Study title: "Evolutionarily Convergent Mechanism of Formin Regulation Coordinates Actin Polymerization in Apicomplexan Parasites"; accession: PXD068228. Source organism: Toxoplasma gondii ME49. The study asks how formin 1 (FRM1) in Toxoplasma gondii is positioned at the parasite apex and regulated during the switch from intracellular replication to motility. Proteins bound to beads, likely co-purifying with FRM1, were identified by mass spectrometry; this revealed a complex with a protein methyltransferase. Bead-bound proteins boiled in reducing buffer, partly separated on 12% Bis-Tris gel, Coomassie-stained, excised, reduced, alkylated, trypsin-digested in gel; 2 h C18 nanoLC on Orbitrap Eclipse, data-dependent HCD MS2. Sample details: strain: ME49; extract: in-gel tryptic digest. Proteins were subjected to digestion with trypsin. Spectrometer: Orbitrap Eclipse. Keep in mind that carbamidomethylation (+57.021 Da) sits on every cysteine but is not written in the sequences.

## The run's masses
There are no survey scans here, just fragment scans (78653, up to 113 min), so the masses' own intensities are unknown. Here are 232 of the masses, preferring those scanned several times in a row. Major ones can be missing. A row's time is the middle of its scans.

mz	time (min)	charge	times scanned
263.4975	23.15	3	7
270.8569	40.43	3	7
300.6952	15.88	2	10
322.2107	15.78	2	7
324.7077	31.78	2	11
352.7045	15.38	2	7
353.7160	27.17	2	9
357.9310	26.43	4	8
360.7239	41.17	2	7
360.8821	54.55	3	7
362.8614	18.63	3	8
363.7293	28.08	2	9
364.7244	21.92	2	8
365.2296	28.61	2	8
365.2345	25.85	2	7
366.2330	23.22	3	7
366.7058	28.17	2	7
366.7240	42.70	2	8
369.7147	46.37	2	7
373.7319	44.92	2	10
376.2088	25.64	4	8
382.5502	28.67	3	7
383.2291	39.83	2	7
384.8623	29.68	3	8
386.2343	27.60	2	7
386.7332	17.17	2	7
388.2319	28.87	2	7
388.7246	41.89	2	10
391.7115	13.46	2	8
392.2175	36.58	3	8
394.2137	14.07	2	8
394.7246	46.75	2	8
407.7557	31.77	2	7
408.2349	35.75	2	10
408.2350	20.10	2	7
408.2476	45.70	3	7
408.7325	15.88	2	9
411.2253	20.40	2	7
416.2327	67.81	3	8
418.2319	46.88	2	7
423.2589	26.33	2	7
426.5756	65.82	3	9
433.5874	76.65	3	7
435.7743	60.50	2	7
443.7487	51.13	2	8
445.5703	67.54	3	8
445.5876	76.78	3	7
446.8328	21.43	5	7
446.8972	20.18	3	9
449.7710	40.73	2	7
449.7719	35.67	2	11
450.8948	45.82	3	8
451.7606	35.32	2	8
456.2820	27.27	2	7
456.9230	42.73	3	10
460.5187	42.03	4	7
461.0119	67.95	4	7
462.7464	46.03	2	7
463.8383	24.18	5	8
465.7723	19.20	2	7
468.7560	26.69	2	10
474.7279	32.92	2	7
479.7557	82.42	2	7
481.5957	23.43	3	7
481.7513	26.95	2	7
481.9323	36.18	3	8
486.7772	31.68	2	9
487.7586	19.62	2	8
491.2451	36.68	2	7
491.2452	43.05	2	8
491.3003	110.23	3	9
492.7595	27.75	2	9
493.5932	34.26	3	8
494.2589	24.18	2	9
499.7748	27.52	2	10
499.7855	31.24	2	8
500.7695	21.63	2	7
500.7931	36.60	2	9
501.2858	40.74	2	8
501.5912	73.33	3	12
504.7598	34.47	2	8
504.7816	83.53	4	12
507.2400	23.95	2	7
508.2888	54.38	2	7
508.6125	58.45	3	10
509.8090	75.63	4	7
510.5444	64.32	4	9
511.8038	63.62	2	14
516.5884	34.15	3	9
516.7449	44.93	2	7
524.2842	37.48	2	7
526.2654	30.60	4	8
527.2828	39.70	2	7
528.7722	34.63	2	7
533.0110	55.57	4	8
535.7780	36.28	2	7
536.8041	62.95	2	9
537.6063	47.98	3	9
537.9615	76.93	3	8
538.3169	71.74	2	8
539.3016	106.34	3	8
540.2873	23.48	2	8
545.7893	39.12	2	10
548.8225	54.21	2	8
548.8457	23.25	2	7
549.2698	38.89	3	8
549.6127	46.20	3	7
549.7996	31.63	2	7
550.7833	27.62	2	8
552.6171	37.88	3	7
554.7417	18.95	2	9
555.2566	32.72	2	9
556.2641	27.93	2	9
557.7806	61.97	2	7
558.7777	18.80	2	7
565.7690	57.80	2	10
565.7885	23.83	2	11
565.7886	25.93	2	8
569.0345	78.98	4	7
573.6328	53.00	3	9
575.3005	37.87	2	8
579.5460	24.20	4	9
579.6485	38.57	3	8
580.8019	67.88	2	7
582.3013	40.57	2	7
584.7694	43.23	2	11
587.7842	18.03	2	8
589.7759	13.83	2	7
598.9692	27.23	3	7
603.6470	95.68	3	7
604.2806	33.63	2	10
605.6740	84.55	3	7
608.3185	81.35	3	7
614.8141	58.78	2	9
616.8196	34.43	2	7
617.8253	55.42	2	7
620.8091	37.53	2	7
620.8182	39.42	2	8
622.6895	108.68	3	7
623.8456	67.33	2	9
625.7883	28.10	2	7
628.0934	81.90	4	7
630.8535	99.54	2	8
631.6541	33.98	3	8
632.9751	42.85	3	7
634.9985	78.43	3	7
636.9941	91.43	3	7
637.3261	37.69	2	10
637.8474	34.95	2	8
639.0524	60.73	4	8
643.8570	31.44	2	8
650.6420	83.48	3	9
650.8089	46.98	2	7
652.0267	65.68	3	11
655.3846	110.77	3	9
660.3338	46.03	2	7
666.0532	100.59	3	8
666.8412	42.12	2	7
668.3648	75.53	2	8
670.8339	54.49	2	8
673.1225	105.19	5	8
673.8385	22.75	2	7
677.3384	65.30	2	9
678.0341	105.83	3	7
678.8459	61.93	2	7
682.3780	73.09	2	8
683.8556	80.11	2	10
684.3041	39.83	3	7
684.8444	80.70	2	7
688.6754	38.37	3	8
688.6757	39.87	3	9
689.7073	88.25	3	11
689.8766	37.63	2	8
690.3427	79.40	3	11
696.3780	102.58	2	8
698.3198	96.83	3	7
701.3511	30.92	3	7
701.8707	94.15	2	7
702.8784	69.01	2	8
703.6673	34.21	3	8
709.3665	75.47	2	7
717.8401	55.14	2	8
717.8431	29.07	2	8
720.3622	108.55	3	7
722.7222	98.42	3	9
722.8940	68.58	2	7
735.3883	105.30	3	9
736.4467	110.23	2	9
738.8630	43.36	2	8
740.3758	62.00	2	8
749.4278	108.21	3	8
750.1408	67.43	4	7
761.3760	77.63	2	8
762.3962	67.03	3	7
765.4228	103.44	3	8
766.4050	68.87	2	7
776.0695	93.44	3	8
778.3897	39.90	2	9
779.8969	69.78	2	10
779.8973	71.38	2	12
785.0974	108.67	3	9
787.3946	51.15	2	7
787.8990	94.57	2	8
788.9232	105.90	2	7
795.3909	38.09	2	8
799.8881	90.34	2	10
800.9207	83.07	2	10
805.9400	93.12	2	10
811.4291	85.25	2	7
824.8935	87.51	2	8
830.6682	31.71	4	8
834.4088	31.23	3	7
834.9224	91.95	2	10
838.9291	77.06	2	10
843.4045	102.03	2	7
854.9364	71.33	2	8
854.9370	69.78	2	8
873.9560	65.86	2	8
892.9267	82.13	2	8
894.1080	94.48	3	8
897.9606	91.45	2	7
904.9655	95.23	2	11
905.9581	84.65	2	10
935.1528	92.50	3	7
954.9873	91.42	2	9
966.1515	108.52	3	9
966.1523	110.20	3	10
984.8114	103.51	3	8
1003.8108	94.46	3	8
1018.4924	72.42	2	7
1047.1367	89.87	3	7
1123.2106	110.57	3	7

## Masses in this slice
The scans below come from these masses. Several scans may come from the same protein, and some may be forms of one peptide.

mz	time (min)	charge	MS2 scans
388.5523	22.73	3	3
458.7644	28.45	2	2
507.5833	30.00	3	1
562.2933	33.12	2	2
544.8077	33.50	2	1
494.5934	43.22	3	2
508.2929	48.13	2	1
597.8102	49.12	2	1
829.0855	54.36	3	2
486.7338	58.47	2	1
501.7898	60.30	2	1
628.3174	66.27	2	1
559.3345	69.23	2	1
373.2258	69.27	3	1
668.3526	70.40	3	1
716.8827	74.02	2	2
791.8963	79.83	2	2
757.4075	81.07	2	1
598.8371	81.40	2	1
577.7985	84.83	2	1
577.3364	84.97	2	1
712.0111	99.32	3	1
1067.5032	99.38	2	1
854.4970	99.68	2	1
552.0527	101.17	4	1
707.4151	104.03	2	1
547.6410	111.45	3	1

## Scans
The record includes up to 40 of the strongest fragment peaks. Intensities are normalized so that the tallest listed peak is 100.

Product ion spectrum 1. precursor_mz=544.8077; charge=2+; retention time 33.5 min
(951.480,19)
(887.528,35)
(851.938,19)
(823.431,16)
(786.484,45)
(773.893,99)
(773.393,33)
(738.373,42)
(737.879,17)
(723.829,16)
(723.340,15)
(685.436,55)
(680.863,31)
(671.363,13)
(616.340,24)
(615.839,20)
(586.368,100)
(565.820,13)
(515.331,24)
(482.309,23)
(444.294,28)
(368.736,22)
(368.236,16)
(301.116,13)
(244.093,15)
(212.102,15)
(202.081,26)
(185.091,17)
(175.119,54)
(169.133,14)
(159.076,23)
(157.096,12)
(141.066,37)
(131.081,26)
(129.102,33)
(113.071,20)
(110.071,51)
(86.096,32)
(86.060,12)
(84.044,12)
Ions assigned: 175.12 [y1 +R] | 444.29 [y4 +GLV] | 515.33 [y5 +A] | 586.37 [y6 +A] | 685.44 [y7 +V] | 786.48 [y8 +T] | 887.53 [y9 +T] | 202.08 [b2 +SN] | 86.10 [Imm-L/I]
Possible identities: {"SNTTVAAGLVR": "99%"}

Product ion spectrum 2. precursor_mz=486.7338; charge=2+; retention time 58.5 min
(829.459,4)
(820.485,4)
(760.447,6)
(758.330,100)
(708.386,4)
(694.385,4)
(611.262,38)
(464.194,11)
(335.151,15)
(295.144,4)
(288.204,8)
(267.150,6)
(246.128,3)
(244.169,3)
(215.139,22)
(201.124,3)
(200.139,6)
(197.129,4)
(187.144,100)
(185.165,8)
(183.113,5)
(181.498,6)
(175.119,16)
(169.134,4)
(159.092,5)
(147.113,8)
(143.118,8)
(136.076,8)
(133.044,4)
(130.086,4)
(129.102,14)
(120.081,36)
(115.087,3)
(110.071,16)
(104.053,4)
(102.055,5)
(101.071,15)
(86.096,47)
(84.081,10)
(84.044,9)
Ions assigned: 175.12 [y1 +R] | 335.15 [y2 +C] | 464.19 [y3 +E] | 611.26 [y4 +F] | 758.33 [y5 +F] | 215.14 [b2 +TL] | 197.13 [b2-H2O] | 187.14 [a2] | 267.15 [internal-FF-CO] | 295.14 [internal-FF] | 84.04 [Imm-E-H2O] | 86.10 [Imm-L/I] | 102.06 [Imm-E] | 120.08 [Imm-F] | 133.04 [Imm-C(cam)]
Possible identities: {"TLFFECR": "99%"}

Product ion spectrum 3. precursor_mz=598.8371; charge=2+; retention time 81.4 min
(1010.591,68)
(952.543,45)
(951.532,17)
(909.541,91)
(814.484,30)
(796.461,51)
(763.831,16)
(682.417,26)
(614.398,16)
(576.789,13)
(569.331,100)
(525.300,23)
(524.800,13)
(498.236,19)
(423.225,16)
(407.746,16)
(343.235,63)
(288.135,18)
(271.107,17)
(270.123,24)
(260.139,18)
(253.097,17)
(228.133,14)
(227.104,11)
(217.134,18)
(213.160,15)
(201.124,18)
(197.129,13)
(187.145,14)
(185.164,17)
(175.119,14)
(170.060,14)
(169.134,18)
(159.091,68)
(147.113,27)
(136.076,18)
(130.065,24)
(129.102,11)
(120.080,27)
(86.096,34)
Ions assigned: 147.11 [y1 +K] | 343.24 [y3 +PV] | 569.33 [y5 +PE] | 682.42 [y6 +L] | 796.46 [y7 +N] | 909.54 [y8 +L] | 1010.59 [y9 +T] | 288.14 [b2 +WT] | 129.10 [y1-H2O] | 270.12 [b2-H2O] | 498.24 [b4-NH3] | 260.14 [a2] | 169.13 [internal-PV-CO] | 197.13 [internal-PV] | 227.10 [internal-PE] | 228.13 [internal-LN] | 423.23 [internal-PEPV] | 86.10 [Imm-L/I] | 159.09 [Imm-W]
Possible identities: {"WTLNLPEPVK": "99%"}

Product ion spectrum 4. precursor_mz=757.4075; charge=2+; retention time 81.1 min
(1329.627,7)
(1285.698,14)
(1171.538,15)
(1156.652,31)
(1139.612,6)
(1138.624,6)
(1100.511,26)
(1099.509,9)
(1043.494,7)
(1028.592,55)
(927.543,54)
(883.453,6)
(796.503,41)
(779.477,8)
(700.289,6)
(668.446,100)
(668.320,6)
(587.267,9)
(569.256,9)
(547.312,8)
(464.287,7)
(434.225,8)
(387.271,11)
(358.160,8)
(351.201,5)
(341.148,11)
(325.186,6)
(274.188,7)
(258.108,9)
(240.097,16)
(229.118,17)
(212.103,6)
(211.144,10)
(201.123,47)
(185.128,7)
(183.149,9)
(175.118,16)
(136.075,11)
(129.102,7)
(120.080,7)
Ions assigned: 175.12 [y1 +R] | 274.19 [y2 +V] | 387.27 [y3 +L] | 668.45 [y6 +PAL] | 796.50 [y7 +Q] | 927.54 [y8 +M] | 1028.59 [y9 +T] | 1156.65 [y10 +Q] | 1285.70 [y11 +E] | 229.12 [b2 +DI] | 358.16 [b3 +E] | 587.27 [b5 +QT] | 779.48 [y7-NH3] | 1139.61 [y10-NH3] | 569.26 [b5-H2O] | 201.12 [a2] | 185.13 [internal-AL] | 240.10 [internal-EQ-H2O] | 258.11 [internal-EQ]
Possible identities: {"DIEQTMQPALLVR": "99%"}

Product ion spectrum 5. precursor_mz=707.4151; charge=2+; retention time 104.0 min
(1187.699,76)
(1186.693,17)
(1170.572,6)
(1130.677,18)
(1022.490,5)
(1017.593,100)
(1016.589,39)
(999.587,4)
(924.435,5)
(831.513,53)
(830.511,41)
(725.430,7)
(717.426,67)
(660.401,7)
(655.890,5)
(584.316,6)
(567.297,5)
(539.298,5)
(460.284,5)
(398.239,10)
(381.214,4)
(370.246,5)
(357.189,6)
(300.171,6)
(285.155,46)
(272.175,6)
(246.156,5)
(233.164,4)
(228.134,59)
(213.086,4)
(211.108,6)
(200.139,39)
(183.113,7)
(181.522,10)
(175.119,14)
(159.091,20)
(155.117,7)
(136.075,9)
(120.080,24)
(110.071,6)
Ions assigned: 175.12 [y1 +R] | 246.16 [y2 +A] | 460.28 [y4 +TL] | 660.40 [y6 +SI] | 717.43 [y7 +G] | 830.51 [y8 +L] | 1016.59 [y9 +W] | 1186.69 [y11 +GL] | 228.13 [b2 +NL] | 285.16 [b3 +G] | 398.24 [b4 +L] | 584.32 [b5 +W] | 211.11 [b2-NH3] | 381.21 [b4-NH3] | 567.30 [b5-NH3] | 200.14 [a2] | 370.25 [a4] | 272.18 [internal-LW-CO] | 300.17 [internal-LW] | 357.19 [internal-GLW] | 159.09 [Imm-W]
Possible identities: {"NLGLWLGSITLAR": "99%"}

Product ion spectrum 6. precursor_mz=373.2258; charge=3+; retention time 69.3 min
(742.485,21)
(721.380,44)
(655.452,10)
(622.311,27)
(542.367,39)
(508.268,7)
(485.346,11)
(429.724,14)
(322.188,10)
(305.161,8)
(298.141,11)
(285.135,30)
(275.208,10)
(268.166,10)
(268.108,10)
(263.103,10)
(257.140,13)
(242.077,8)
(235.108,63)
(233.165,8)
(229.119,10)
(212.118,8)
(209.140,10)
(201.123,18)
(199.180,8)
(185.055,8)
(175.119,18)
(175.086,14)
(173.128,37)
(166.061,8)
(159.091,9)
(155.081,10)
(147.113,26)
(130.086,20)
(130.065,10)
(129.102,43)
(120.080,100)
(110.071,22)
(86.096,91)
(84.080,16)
Ions assigned: 147.11 [y1 +K] | 275.21 [y2 +K] | 485.35 [y4 +PL] | 542.37 [y5 +G] | 655.45 [y6 +I] | 742.49 [y7 +S] | 263.10 [b2 +DF] | 129.10 [y1-H2O] | 130.09 [y1-NH3] | 235.11 [a2] | 155.08 [internal-GP] | 173.13 [internal-LS-CO] | 201.12 [internal-LS] | 268.17 [internal-IGP] | 84.08 [Imm-K-NH3] | 86.10 [Imm-L/I] | 120.08 [Imm-F]
Possible identities: {"DFLSIGPLKK": "99%"}

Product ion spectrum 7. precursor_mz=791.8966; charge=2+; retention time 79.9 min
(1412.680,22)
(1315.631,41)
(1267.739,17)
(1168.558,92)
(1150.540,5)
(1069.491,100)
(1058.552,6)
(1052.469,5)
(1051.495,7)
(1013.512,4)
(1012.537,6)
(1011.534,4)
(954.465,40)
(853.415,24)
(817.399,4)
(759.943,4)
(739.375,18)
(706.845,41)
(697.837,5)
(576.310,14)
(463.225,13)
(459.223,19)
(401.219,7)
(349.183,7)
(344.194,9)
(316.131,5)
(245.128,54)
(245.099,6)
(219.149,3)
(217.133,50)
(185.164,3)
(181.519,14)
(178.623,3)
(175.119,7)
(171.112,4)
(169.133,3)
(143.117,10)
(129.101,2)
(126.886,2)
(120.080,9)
Ions assigned: 175.12 [y1 +R] | 349.18 [y3 +SS] | 463.23 [y4 +N] | 576.31 [y5 +I] | 739.38 [y6 +Y] | 853.42 [y7 +N] | 954.47 [y8 +T] | 1069.49 [y9 +D] | 1168.56 [y10 +V] | 1315.63 [y11 +F] | 1412.68 [y12 +P] | 706.85 [y12^2] | 171.11 [b2 +GI] | 245.13 [y2-NH3] | 1052.47 [y9-NH3] | 1150.54 [y10-H2O] | 697.84 [y12-H2O^2] | 143.12 [a2] | 344.19 [internal-PFV] | 459.22 [internal-PFVD] | 120.08 [Imm-F]
Possible identities: {"GIPFVDTNYINSSR": "99%"}

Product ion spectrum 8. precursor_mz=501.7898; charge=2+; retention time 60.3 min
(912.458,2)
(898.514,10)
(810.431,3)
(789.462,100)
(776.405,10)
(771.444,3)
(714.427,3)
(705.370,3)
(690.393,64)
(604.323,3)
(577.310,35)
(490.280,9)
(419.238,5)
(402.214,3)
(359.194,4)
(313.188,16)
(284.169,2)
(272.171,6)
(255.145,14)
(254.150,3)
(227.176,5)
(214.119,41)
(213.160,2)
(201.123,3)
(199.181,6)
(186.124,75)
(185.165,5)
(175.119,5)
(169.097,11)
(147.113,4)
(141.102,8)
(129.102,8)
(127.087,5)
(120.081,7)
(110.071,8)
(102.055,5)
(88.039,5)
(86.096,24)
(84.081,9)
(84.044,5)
Ions assigned: 175.12 [y1 +R] | 272.17 [y2 +P] | 419.24 [y3 +F] | 490.28 [y4 +A] | 577.31 [y5 +S] | 690.39 [y6 +L] | 789.46 [y7 +V] | 214.12 [b2 +NV] | 313.19 [b3 +V] | 255.15 [y2-NH3] | 402.21 [y3-NH3] | 771.44 [y7-H2O] | 186.12 [a2] | 185.17 [internal-VL-CO] | 201.12 [internal-LS] | 213.16 [internal-VL] | 86.10 [Imm-L/I] | 120.08 [Imm-F]
Possible identities: {"NVVLSAFPR": "99%"}

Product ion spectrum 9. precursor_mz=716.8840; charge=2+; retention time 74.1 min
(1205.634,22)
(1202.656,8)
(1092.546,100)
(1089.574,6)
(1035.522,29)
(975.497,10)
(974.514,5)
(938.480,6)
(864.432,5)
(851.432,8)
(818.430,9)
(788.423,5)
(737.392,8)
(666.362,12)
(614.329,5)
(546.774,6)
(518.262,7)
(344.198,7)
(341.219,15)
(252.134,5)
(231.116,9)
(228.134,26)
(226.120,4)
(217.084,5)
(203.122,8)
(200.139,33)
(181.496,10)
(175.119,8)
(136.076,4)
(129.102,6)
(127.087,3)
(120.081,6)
Ions assigned: 175.12 [y1 +R] | 666.36 [y6] | 737.39 [y7 +A] | 851.43 [y8 +N] | 938.48 [y9 +S] | 1035.52 [y10 +P] | 518.26 [y10^2] | 1092.55 [y11 +G] | 546.77 [y11^2] | 1205.63 [y12 +I] | 228.13 [b2 +NL] | 341.22 [b3 +I] | 200.14 [a2] | 120.08 [Imm-F]
Possible identities: {"NLIGPSNASSFLGR": "99%"}

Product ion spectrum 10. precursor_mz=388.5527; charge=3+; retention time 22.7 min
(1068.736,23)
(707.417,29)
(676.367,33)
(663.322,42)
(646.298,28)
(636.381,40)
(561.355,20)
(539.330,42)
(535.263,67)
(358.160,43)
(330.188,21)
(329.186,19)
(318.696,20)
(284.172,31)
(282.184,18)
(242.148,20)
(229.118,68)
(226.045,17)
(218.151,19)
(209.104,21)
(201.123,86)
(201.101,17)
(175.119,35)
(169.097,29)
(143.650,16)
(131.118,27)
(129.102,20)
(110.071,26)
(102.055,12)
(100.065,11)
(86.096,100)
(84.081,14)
Ions assigned: 284.17 [y2 +HK] | 539.33 [y5 +ALA] | 636.38 [y6 +P] | 318.70 [y6^2] | 707.42 [y7 +A] | 229.12 [b2 +VE] | 358.16 [b3 +E] | 129.10 [y1-H2O] | 201.12 [a2] | 169.10 [internal-AP] | 209.10 [internal-AH] | 282.18 [internal-PAL] | 84.08 [Imm-K-NH3] | 86.10 [Imm-L/I] | 102.06 [Imm-E] | 110.07 [Imm-H]
Possible identities: {"VEEVAPALAHK": "99%"}

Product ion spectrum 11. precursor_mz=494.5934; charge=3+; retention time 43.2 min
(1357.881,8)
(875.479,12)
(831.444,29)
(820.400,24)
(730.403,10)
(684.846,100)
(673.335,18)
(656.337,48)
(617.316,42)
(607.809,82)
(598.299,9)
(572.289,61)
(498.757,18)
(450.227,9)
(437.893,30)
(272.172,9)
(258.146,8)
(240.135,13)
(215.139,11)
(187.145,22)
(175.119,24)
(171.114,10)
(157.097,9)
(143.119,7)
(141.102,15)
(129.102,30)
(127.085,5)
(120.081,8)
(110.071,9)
Ions assigned: 175.12 [y1 +R] | 598.30 [y4 +PYY] | 498.76 [y7^2 +NQR] | 572.29 [y8^2 +F] | 607.81 [y9^2 +A] | 656.34 [y10^2 +P] | 437.89 [y10^3] | 684.85 [y11^2 +G] | 171.11 [b2 +LG] | 143.12 [a2] | 120.08 [Imm-F]
Possible identities: {"LGPAFNQRPYYR": "99%"}

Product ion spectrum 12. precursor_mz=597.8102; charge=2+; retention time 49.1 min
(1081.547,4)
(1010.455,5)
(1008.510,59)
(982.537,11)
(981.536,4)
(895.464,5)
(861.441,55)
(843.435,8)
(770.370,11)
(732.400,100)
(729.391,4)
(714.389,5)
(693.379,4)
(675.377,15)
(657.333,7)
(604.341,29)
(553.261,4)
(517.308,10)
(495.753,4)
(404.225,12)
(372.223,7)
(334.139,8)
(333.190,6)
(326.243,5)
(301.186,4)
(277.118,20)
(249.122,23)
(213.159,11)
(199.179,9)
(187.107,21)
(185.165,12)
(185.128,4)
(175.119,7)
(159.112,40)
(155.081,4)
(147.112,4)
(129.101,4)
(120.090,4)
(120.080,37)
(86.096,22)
Ions assigned: 175.12 [y1 +R] | 333.19 [y3 +AS] | 404.23 [y4 +A] | 517.31 [y5 +L] | 604.34 [y6 +S] | 675.38 [y7 +A] | 732.40 [y8 +G] | 861.44 [y9 +E] | 1008.51 [y10 +F] | 187.11 [b2 +SV] | 714.39 [y8-H2O] | 843.44 [y9-H2O] | 495.75 [y10-H2O^2] | 159.11 [a2] | 185.13 [internal-LA] | 249.12 [internal-FE-CO] | 277.12 [internal-FE] | 334.14 [internal-FEG] | 86.10 [Imm-L/I] | 120.08 [Imm-F]
Possible identities: {"SVFEGASLAASR": "99%"}

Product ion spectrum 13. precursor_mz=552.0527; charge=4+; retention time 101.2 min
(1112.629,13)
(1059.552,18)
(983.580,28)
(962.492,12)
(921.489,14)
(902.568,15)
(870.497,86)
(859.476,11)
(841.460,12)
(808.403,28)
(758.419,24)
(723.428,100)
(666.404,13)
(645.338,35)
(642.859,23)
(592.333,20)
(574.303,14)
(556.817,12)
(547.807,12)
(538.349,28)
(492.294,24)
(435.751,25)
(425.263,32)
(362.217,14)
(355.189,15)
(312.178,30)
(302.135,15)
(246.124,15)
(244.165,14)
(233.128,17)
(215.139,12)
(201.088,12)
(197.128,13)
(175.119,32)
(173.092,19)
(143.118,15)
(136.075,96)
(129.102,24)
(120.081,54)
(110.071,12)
Ions assigned: 175.12 [y1 +R] | 312.18 [y2 +H] | 425.26 [y3 +I] | 538.35 [y4 +L] | 666.40 [y5 +Q] | 723.43 [y6 +G] | 362.22 [y6^2] | 870.50 [y7 +F] | 435.75 [y7^2] | 983.58 [y8 +L] | 492.29 [y8^2] | 1112.63 [y9 +E] | 556.82 [y9^2] | 592.33 [y10^2 +A] | 642.86 [y11^2 +T] | 808.40 [b7] | 921.49 [b8 +L] | 547.81 [y9-H2O^2] | 233.13 [a2] | 173.09 [internal-TA] | 197.13 [internal-LT-H2O] | 201.09 [internal-AE] | 215.14 [internal-LT] | 302.14 [internal-TAE] | 574.30 [internal-PPHEL] | 645.34 [internal-PPHELA] | 110.07 [Imm-H] | 120.08 [Imm-F] | 136.08 [Imm-Y]
Possible identities: {"YPPHELALTAELFGQLIHR": "99%"}

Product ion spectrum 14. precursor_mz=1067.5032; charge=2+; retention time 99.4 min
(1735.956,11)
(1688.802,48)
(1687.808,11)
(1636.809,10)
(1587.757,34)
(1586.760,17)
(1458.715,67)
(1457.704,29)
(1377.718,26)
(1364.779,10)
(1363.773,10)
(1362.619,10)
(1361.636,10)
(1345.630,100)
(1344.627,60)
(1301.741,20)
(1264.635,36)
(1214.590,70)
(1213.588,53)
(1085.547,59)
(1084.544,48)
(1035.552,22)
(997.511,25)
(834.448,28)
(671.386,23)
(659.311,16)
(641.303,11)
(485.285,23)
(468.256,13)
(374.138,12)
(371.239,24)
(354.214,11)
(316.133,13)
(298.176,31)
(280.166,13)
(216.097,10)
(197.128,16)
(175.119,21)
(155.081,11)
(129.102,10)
Ions assigned: 175.12 [y1 +R] | 371.24 [y3 +PV] | 485.29 [y4 +N] | 671.39 [y6 +SV] | 834.45 [y7 +Y] | 997.51 [y8 +Y] | 1084.54 [y9 +S] | 1213.59 [y10 +E] | 1344.63 [y11 +M] | 1457.70 [y12 +L] | 1586.76 [y13 +E] | 1687.81 [y14 +T] | 354.21 [y3-NH3] | 468.26 [y4-NH3] | 197.13 [b2-H2O] | 298.18 [b3-H2O] | 659.31 [b6-H2O] | 1085.55 [y9+i] | 1214.59 [y10+i]
Possible identities: {"LTTMTELMESYYSVNPVR": "90%"}

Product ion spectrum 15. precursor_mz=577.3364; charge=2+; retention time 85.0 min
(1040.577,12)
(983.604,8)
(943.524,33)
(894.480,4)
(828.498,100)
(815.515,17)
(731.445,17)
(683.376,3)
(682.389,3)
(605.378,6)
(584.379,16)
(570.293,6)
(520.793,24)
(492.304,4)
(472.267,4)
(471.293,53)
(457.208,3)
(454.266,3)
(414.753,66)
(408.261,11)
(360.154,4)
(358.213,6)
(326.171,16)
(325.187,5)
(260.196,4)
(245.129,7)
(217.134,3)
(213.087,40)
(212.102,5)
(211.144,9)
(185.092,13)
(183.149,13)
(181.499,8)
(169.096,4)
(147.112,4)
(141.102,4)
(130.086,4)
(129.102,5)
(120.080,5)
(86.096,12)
Ions assigned: 147.11 [y1 +K] | 260.20 [y2 +L] | 471.29 [y4 +PN] | 584.38 [y5 +L] | 731.45 [y6 +F] | 828.50 [y7 +P] | 414.75 [y7^2] | 943.52 [y8 +D] | 472.27 [y8^2] | 1040.58 [y9 +P] | 520.79 [y9^2] | 211.14 [b2 +LP] | 326.17 [b3 +D] | 570.29 [b5 +PF] | 683.38 [b6 +L] | 894.48 [b8 +PN] | 129.10 [y1-H2O] | 130.09 [y1-NH3] | 454.27 [y4-NH3] | 183.15 [a2] | 185.09 [internal-PD-CO] | 212.10 [internal-PN] | 213.09 [internal-PD] | 217.13 [internal-PF-CO] | 245.13 [internal-PF] | 325.19 [internal-LPN] | 358.21 [internal-PFL] | 360.15 [internal-DPF] | 457.21 [internal-PDPF] | 682.39 [internal-PFLPNL] | 86.10 [Imm-L/I] | 120.08 [Imm-F]
Possible identities: {"LPDPFLPNLK": "99%"}

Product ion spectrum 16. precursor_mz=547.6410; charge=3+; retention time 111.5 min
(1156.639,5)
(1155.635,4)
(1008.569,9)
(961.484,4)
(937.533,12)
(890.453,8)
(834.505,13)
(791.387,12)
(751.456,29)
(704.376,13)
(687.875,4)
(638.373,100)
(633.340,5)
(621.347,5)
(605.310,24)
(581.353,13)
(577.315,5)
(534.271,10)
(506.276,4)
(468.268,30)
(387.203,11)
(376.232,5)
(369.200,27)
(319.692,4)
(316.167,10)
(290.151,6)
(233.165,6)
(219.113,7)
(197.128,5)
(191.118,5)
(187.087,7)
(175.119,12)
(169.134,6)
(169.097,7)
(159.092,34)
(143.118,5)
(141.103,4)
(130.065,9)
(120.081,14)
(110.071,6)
Ions assigned: 175.12 [y1 +R] | 369.20 [y3 +GH] | 468.27 [y4 +V] | 581.35 [y5 +L] | 638.37 [y6 +G] | 319.69 [y6^2] | 751.46 [y7 +L] | 376.23 [y7^2] | 937.53 [y8 +W] | 1008.57 [y9 +A] | 1155.64 [y10 +F] | 197.13 [b2 +VP] | 633.34 [b6] | 704.38 [b7 +A] | 890.45 [b8 +W] | 621.35 [y6-NH3] | 169.13 [a2] | 141.10 [internal-PA-CO] | 169.10 [internal-PA] | 191.12 [internal-AF-CO] | 219.11 [internal-AF] | 290.15 [internal-AFA] | 316.17 [internal-PAF] | 387.20 [internal-PAFA] | 534.27 [internal-PAFAF] | 605.31 [internal-PAFAFA] | 110.07 [Imm-H] | 120.08 [Imm-F] | 159.09 [Imm-W] | 1156.64 [y10+i]
Possible identities: {"VPAFAFAWLGLVGHR": "99%"}

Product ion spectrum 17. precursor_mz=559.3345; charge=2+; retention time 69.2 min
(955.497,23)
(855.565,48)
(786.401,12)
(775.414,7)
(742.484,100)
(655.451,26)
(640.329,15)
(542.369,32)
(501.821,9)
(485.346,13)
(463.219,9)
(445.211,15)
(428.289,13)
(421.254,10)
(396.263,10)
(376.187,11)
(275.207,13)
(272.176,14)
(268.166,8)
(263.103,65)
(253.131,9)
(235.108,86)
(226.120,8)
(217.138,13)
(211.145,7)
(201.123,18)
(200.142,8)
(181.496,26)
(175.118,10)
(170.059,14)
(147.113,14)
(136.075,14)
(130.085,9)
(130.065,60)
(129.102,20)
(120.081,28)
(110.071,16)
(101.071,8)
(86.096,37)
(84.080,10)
Same neutral mass as scan 6, at another charge and at about the same time. The peaks in common include scan 6's b2, y1, y2, y4, y5, y6 and y7.
Ions assigned: 147.11 [y1 +K] | 275.21 [y2 +K] | 485.35 [y4 +PL] | 542.37 [y5 +G] | 655.45 [y6 +I] | 742.48 [y7 +S] | 855.57 [y8 +L] | 428.29 [y8^2] | 501.82 [y9^2 +F] | 263.10 [b2 +DF] | 376.19 [b3 +L] | 463.22 [b4 +S] | 129.10 [y1-H2O] | 130.09 [y1-NH3] | 445.21 [b4-H2O] | 235.11 [a2] | 201.12 [internal-LS] | 211.15 [internal-PL] | 268.17 [internal-IGP] | 396.26 [internal-GPLK] | 84.08 [Imm-K-NH3] | 86.10 [Imm-L/I] | 120.08 [Imm-F]
Possible identities: {"DFLSIGPLKK": "99%"}

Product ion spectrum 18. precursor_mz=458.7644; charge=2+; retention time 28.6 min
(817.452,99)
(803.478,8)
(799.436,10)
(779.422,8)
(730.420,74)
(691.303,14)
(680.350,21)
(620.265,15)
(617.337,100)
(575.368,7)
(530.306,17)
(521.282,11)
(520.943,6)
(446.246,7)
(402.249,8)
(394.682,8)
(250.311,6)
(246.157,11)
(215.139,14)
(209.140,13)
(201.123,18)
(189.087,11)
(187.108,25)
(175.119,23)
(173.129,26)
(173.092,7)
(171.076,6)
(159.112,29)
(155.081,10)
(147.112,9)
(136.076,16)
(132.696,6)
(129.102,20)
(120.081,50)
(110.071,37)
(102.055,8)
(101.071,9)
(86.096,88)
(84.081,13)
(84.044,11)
Ions assigned: 175.12 [y1 +R] | 402.25 [y3 +NL] | 530.31 [y4 +Q] | 617.34 [y5 +S] | 730.42 [y6 +L] | 817.45 [y7 +S] | 187.11 [b2 +VS] | 799.44 [y7-H2O] | 159.11 [a2] | 173.13 [internal-SL-CO] | 201.12 [internal-SL] | 84.04 [Imm-Q-NH3] | 86.10 [Imm-L/I] | 101.07 [Imm-Q]
Possible identities: {"VSLSQNLR": "99%"}

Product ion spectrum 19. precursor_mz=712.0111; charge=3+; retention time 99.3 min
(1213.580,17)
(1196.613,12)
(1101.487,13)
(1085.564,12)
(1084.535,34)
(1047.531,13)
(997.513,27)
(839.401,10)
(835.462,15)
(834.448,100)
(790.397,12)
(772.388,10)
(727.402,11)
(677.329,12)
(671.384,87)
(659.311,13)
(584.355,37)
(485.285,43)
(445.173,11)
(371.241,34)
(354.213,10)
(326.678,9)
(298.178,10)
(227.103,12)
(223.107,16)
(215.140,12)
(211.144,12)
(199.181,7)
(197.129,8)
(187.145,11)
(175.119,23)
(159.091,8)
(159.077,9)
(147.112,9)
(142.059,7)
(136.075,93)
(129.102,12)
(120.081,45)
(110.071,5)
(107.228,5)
Same neutral mass as scan 14, at another charge and at about the same time. Shared peaks include that scan's y1, y3, y4, y6, y7, y8, y9 and y10.
Ions assigned: 175.12 [y1 +R] | 371.24 [y3 +PV] | 485.29 [y4 +N] | 584.36 [y5 +V] | 671.38 [y6 +S] | 834.45 [y7 +Y] | 997.51 [y8 +Y] | 1084.54 [y9 +S] | 1213.58 [y10 +E] | 215.14 [b2 +LT] | 677.33 [b6] | 790.40 [b7 +L] | 354.21 [y3-NH3] | 197.13 [b2-H2O] | 298.18 [b3-H2O] | 659.31 [b6-H2O] | 772.39 [b7-H2O] | 187.15 [a2] | 136.08 [Imm-Y]
Possible identities: {"LTTMTELMESYYSVNPVR": "99%"}

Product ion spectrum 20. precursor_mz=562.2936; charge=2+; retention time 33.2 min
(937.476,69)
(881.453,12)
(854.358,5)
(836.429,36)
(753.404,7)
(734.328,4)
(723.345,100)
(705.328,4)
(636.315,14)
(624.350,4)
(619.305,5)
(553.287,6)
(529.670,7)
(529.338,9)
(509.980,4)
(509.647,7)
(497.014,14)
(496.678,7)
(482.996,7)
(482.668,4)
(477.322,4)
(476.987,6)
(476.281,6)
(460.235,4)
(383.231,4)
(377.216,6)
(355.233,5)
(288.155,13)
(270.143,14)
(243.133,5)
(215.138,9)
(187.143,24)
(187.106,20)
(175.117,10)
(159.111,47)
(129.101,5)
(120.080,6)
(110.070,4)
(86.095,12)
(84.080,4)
Ions assigned: 175.12 [y1 +R] | 377.22 [y3 +TT] | 476.28 [y4 +V] | 636.32 [y5 +C] | 723.35 [y6 +S] | 836.43 [y7 +I] | 937.48 [y8 +T] | 187.11 [b2 +SV] | 288.16 [b3 +T] | 705.33 [y6-H2O] | 460.24 [y8-H2O^2] | 270.14 [b3-H2O] | 383.23 [b4-H2O] | 159.11 [a2] | 553.29 [p-H2O^2] | 187.14 [internal-TI-CO] | 215.14 [internal-TI] | 86.10 [Imm-L/I]
Possible identities: {"SVTISCVTTR": "99%"}

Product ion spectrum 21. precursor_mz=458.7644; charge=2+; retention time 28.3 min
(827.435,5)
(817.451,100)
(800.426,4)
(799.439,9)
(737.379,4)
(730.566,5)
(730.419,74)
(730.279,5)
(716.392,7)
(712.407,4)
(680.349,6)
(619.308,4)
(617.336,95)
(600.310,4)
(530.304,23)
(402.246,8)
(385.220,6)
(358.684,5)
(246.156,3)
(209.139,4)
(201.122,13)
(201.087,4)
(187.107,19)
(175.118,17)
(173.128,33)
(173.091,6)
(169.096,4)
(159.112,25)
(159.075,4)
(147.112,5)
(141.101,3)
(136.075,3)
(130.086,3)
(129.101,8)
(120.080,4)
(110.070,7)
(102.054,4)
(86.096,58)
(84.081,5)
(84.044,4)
The same precursor as scan 18 and at about the same time. Shared peaks include that scan's b2, y1, y3, y4, y5, y6 and y7.
Ions assigned: 175.12 [y1 +R] | 402.25 [y3 +NL] | 530.30 [y4 +Q] | 617.34 [y5 +S] | 730.42 [y6 +L] | 817.45 [y7 +S] | 187.11 [b2 +VS] | 385.22 [y3-NH3] | 600.31 [y5-NH3] | 712.41 [y6-H2O] | 799.44 [y7-H2O] | 800.43 [y7-NH3] | 169.10 [b2-H2O] | 159.11 [a2] | 173.13 [internal-SL-CO] | 201.12 [internal-SL] | 84.04 [Imm-Q-NH3] | 86.10 [Imm-L/I]
Possible identities: {"VSLSQNLR": "99%"}

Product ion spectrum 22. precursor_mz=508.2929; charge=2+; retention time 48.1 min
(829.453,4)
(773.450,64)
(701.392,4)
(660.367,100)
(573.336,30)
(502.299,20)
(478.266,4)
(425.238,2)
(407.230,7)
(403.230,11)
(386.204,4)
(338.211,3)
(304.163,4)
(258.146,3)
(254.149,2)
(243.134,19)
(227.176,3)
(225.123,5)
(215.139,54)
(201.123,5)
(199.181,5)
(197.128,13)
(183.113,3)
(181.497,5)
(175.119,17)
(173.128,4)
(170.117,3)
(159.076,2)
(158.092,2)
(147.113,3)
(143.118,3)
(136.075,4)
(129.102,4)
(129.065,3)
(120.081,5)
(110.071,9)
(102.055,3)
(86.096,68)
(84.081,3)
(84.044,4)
Ions assigned: 175.12 [y1 +R] | 304.16 [y2 +E] | 403.23 [y3 +V] | 502.30 [y4 +V] | 573.34 [y5 +A] | 660.37 [y6 +S] | 773.45 [y7 +I] | 243.13 [b2 +EI] | 158.09 [y1-NH3] | 386.20 [y3-NH3] | 225.12 [b2-H2O] | 338.21 [b3-H2O] | 425.24 [b4-H2O] | 102.06 [a1] | 215.14 [a2] | 159.08 [internal-SA] | 173.13 [internal-IS-CO] | 183.11 [internal-IS-H2O] | 199.18 [internal-II-CO] | 201.12 [internal-IS] | 227.18 [internal-II] | 258.15 [internal-SAV] | 84.04 [Imm-E-H2O] | 86.10 [Imm-L/I]
Possible identities: {"EIISAVVER": "99%"}

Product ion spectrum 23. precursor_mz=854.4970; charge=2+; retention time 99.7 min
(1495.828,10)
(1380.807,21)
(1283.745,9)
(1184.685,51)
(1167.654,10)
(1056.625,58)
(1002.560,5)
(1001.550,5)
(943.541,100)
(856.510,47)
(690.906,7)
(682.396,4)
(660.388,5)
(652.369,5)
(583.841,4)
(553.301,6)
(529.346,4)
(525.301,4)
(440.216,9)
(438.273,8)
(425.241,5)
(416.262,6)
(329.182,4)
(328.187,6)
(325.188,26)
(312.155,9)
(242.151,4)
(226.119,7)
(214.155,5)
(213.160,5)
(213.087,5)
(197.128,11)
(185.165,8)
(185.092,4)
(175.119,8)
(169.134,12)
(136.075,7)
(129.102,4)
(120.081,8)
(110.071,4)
Ions assigned: 175.12 [y1 +R] | 416.26 [y3 +LQ] | 529.35 [y4 +I] | 660.39 [y5 +M] | 856.51 [y7 +PV] | 943.54 [y8 +S] | 1056.63 [y9 +I] | 1184.69 [y10 +Q] | 1283.75 [y11 +V] | 1380.81 [y12 +P] | 690.91 [y12^2] | 1495.83 [y13 +D] | 213.16 [b2 +LV] | 328.19 [b3 +D] | 425.24 [b4 +P] | 652.37 [b6 +VQ] | 1167.65 [y10-NH3] | 583.84 [y10-H2O^2] | 682.40 [y12-NH3^2] | 185.17 [a2] | 169.13 [internal-PV-CO] | 185.09 [internal-SP] | 197.13 [internal-PV] | 213.09 [internal-DP] | 214.16 [internal-QI-CO] | 242.15 [internal-QI] | 312.16 [internal-VDP] | 325.19 [internal-PVQ] | 329.18 [internal-QIS] | 438.27 [internal-PVQI] | 440.22 [internal-DPVQ] | 525.30 [internal-PVQIS]
Possible identities: {"LVDPVQISPVMILQR": "99%"}

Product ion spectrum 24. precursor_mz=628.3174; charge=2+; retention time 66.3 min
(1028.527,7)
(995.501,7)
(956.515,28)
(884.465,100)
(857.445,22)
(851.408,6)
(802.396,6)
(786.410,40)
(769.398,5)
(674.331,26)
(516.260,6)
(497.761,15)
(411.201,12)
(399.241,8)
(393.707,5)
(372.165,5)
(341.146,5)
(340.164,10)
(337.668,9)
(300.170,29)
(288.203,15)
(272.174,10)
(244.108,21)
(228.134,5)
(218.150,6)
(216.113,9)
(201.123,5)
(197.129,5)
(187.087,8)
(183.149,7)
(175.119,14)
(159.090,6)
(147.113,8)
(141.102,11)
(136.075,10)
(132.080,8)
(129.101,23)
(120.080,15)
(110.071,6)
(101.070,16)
Ions assigned: 175.12 [y1 +R] | 674.33 [y6] | 337.67 [y6^2] | 884.47 [y8 +PL] | 244.11 [b2 +GW] | 372.17 [b3 +Q] | 769.40 [y7-H2O] | 995.50 [y9-NH3] | 497.76 [y9-H2O^2] | 216.11 [a2] | 101.07 [Imm-Q] | 159.09 [Imm-W]
Possible identities: {"GWQPLPMAEAR": "90%"}

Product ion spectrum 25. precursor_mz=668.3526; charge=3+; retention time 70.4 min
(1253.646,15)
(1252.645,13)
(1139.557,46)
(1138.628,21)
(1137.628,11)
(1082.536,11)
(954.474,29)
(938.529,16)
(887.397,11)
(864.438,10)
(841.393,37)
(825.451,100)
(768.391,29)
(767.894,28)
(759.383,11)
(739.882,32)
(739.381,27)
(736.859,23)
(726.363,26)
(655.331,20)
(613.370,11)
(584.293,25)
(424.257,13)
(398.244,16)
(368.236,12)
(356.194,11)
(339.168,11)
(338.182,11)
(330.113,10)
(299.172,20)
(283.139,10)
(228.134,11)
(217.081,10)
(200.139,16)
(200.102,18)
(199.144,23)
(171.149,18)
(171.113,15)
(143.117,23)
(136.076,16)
Ions assigned: 584.29 [y6] | 655.33 [y7 +A] | 726.36 [y8 +A] | 841.39 [y9 +D] | 954.47 [y10 +L] | 1082.54 [y11 +Q] | 1139.56 [y12 +G] | 1252.65 [y13 +L] | 739.38 [y16^2 +PGA] | 767.89 [y17^2 +G] | 171.11 [b2 +GL] | 299.17 [b3 +Q] | 356.19 [b4 +G] | 759.38 [y17-NH3^2] | 338.18 [b4-H2O] | 339.17 [b4-NH3] | 143.12 [a2] | 228.13 [internal-GLG] | 283.14 [internal-GPGA] | 739.88 [y16^2+i] | 768.39 [y17^2+i] | 1253.65 [y13+i]
Possible identities: {"GLQGLGPGALGQLDAASGAHGR": "99%"}

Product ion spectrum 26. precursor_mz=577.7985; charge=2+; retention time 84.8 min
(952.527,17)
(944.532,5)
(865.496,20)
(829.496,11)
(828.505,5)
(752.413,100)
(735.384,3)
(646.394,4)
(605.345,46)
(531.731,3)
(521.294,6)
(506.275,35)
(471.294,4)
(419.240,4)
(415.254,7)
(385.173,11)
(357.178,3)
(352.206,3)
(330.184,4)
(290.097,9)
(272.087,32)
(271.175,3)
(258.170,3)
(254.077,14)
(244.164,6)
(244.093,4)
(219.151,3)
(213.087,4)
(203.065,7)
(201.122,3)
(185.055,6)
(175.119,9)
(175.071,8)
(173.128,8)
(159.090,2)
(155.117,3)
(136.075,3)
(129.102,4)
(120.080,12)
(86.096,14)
Ions assigned: 175.12 [y1 +R] | 419.24 [y3 +MI] | 506.28 [y4 +S] | 605.35 [y5 +V] | 752.41 [y6 +F] | 865.50 [y7 +L] | 952.53 [y8 +S] | 203.07 [b2 +DS] | 290.10 [b3 +S] | 271.18 [y2-NH3] | 735.38 [y6-NH3] | 185.06 [b2-H2O] | 272.09 [b3-H2O] | 385.17 [b4-H2O] | 175.07 [a2] | 173.13 [internal-SL-CO] | 201.12 [internal-SL] | 86.10 [Imm-L/I] | 120.08 [Imm-F]
Possible identities: {"DSSLFVSMIR": "99%"}

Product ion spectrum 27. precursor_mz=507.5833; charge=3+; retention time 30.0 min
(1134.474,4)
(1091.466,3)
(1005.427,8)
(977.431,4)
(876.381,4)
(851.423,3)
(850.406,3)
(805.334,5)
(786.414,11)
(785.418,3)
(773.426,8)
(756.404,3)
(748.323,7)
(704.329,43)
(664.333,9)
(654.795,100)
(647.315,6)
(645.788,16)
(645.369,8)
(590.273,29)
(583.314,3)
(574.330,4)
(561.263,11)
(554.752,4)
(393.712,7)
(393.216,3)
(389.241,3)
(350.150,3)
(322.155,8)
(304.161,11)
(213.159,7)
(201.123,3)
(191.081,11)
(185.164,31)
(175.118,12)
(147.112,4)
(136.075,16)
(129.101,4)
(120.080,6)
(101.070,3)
Ions assigned: 175.12 [y1 +R] | 304.16 [y2 +E] | 561.26 [y4 +QE] | 805.33 [y6 +ED] | 554.75 [y8^2 +FR] | 590.27 [y9^2 +A] | 654.80 [y10^2 +E] | 704.33 [y11^2 +V] | 213.16 [b2 +LV] | 645.79 [y10-H2O^2] | 185.16 [a2] | 101.07 [Imm-Q] | 120.08 [Imm-F]
Possible identities: {"LVEAFREDQEER": "99%"}

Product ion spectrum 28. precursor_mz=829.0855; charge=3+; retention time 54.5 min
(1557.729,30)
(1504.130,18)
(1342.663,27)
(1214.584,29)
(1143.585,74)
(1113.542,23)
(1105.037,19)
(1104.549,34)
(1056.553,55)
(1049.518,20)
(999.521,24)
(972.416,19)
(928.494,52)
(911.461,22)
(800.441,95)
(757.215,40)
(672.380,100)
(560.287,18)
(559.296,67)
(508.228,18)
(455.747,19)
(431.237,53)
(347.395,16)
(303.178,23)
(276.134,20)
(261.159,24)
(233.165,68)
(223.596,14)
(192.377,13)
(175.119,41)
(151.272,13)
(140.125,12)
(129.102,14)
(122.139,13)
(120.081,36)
Ions assigned: 175.12 [y1 +R] | 303.18 [y2 +Q] | 431.24 [y3 +Q] | 559.30 [y4 +Q] | 672.38 [y5 +L] | 800.44 [y6 +Q] | 928.49 [y7 +Q] | 999.52 [y8 +A] | 1056.55 [y9 +G] | 1143.59 [y10 +S] | 261.16 [b2 +LF] | 1214.58 [b11] | 1342.66 [b12 +Q] | 1557.73 [b15 +SGA] | 911.46 [y7-NH3] | 1104.55 [y20-NH3^2] | 233.17 [a2] | 276.13 [internal-FQ] | 120.08 [Imm-F]
Possible identities: {"LFQSVAHTCLGQSGAQQLQQQR": "99%"}

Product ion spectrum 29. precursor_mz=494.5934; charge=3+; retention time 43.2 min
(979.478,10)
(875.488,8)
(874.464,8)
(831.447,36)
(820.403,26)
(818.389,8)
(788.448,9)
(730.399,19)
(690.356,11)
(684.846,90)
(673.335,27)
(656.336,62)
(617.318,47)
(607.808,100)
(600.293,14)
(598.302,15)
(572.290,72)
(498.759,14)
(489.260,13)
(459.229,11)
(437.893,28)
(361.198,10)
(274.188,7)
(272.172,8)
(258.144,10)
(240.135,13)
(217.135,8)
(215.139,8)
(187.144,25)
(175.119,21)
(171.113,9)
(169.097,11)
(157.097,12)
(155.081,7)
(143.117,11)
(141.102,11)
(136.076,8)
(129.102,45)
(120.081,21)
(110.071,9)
The same precursor as scan 11 and at about the same time. Recurring here: scan 11's y1, y4, y7^2, y8^2, y9^2, y10^2, y10^3 and y11^2.
Ions assigned: 175.12 [y1 +R] | 598.30 [y4 +PYY] | 498.76 [y7^2 +NQR] | 572.29 [y8^2 +F] | 607.81 [y9^2 +A] | 656.34 [y10^2 +P] | 437.89 [y10^3] | 684.85 [y11^2 +G] | 171.11 [b2 +LG] | 979.48 [y7-NH3] | 143.12 [a2] | 141.10 [internal-PA-CO] | 155.08 [internal-GP] | 169.10 [internal-PA] | 120.08 [Imm-F] | 136.08 [Imm-Y]
Possible identities: {"LGPAFNQRPYYR": "99%"}

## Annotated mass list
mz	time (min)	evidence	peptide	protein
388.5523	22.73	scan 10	VEEVAPALAHK	CCR4-Not complex component, Not1 protein (S8F3L0)
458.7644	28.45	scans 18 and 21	VSLSQNLR	CCR4-Not complex component, Not1 protein (S8F3L0)
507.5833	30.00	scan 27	LVEAFREDQEER	CCR4-Not complex component, Not1 protein (S8F3L0)
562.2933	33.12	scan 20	SVTISCVTTR	CCR4-Not complex component, Not1 protein (S8F3L0)
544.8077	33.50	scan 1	SNTTVAAGLVR	CCR4-Not complex component, Not1 protein (S8F3L0)
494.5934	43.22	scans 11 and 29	LGPAFNQRPYYR	CCR4-Not complex component, Not1 protein (S8F3L0)
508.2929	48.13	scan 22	EIISAVVER	CCR4-Not complex component, Not1 protein (S8F3L0)
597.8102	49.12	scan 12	SVFEGASLAASR	CCR4-Not complex component, Not1 protein (S8F3L0)
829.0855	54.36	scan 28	LFQSVAHTCLGQSGAQQLQQQR	CCR4-Not complex component, Not1 protein (S8F3L0)
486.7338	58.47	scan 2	TLFFECR	CCR4-Not complex component, Not1 protein (S8F3L0)
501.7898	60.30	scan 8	NVVLSAFPR	CCR4-Not complex component, Not1 protein (S8F3L0)
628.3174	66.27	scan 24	GWQPLPMAEAR	CCR4-Not complex component, Not1 protein (S8F3L0)
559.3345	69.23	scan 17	DFLSIGPLKK	CCR4-Not complex component, Not1 protein (S8F3L0)
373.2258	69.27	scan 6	DFLSIGPLKK	CCR4-Not complex component, Not1 protein (S8F3L0)
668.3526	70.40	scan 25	GLQGLGPGALGQLDAASGAHGR	CCR4-Not complex component, Not1 protein (S8F3L0)
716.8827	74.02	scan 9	NLIGPSNASSFLGR	CCR4-Not complex component, Not1 protein (S8F3L0)
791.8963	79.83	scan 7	GIPFVDTNYINSSR	CCR4-Not complex component, Not1 protein (S8F3L0)
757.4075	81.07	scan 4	DIEQTMQPALLVR	CCR4-Not complex component, Not1 protein (S8F3L0)
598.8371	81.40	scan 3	WTLNLPEPVK	CCR4-Not complex component, Not1 protein (S8F3L0)
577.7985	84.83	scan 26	DSSLFVSMIR	CCR4-Not complex component, Not1 protein (S8F3L0)
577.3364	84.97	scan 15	LPDPFLPNLK	CCR4-Not complex component, Not1 protein (S8F3L0)
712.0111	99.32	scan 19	LTTMTELMESYYSVNPVR	CCR4-Not complex component, Not1 protein (S8F3L0)
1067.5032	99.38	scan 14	LTTMTELMESYYSVNPVR	CCR4-Not complex component, Not1 protein (S8F3L0)
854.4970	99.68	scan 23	LVDPVQISPVMILQR	CCR4-Not complex component, Not1 protein (S8F3L0)
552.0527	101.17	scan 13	YPPHELALTAELFGQLIHR	CCR4-Not complex component, Not1 protein (S8F3L0)
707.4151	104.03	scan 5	NLGLWLGSITLAR	CCR4-Not complex component, Not1 protein (S8F3L0)
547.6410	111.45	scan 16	VPAFAFAWLGLVGHR	CCR4-Not complex component, Not1 protein (S8F3L0)

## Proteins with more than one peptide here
- Scans 1, 2, 3, 4, 5, 6, 7, 8, 9, 10, 11, 12, 13, 14, 15, 16, 17, 18, 19, 20, 21, 22, 23, 24, 25, 26, 27, 28 and 29: 25 peptides of CCR4-Not complex component, Not1 protein (TGME49_291140, S8F3L0). These scans cover residues 201-217, 222-240, 631-643, 859-880, 1121-1139, 1181-1188, 1235-1247, 1254-1277, 1292-1301, 1396-1409, 1596-1606, 1610-1621, 1676-1686, 1757-1767, 1770-1781, 1789-1806, 2094-2108, 2124-2135, 2202-2216, 2298-2306, 2310-2319 and 2539-2560 of its 2562 residues.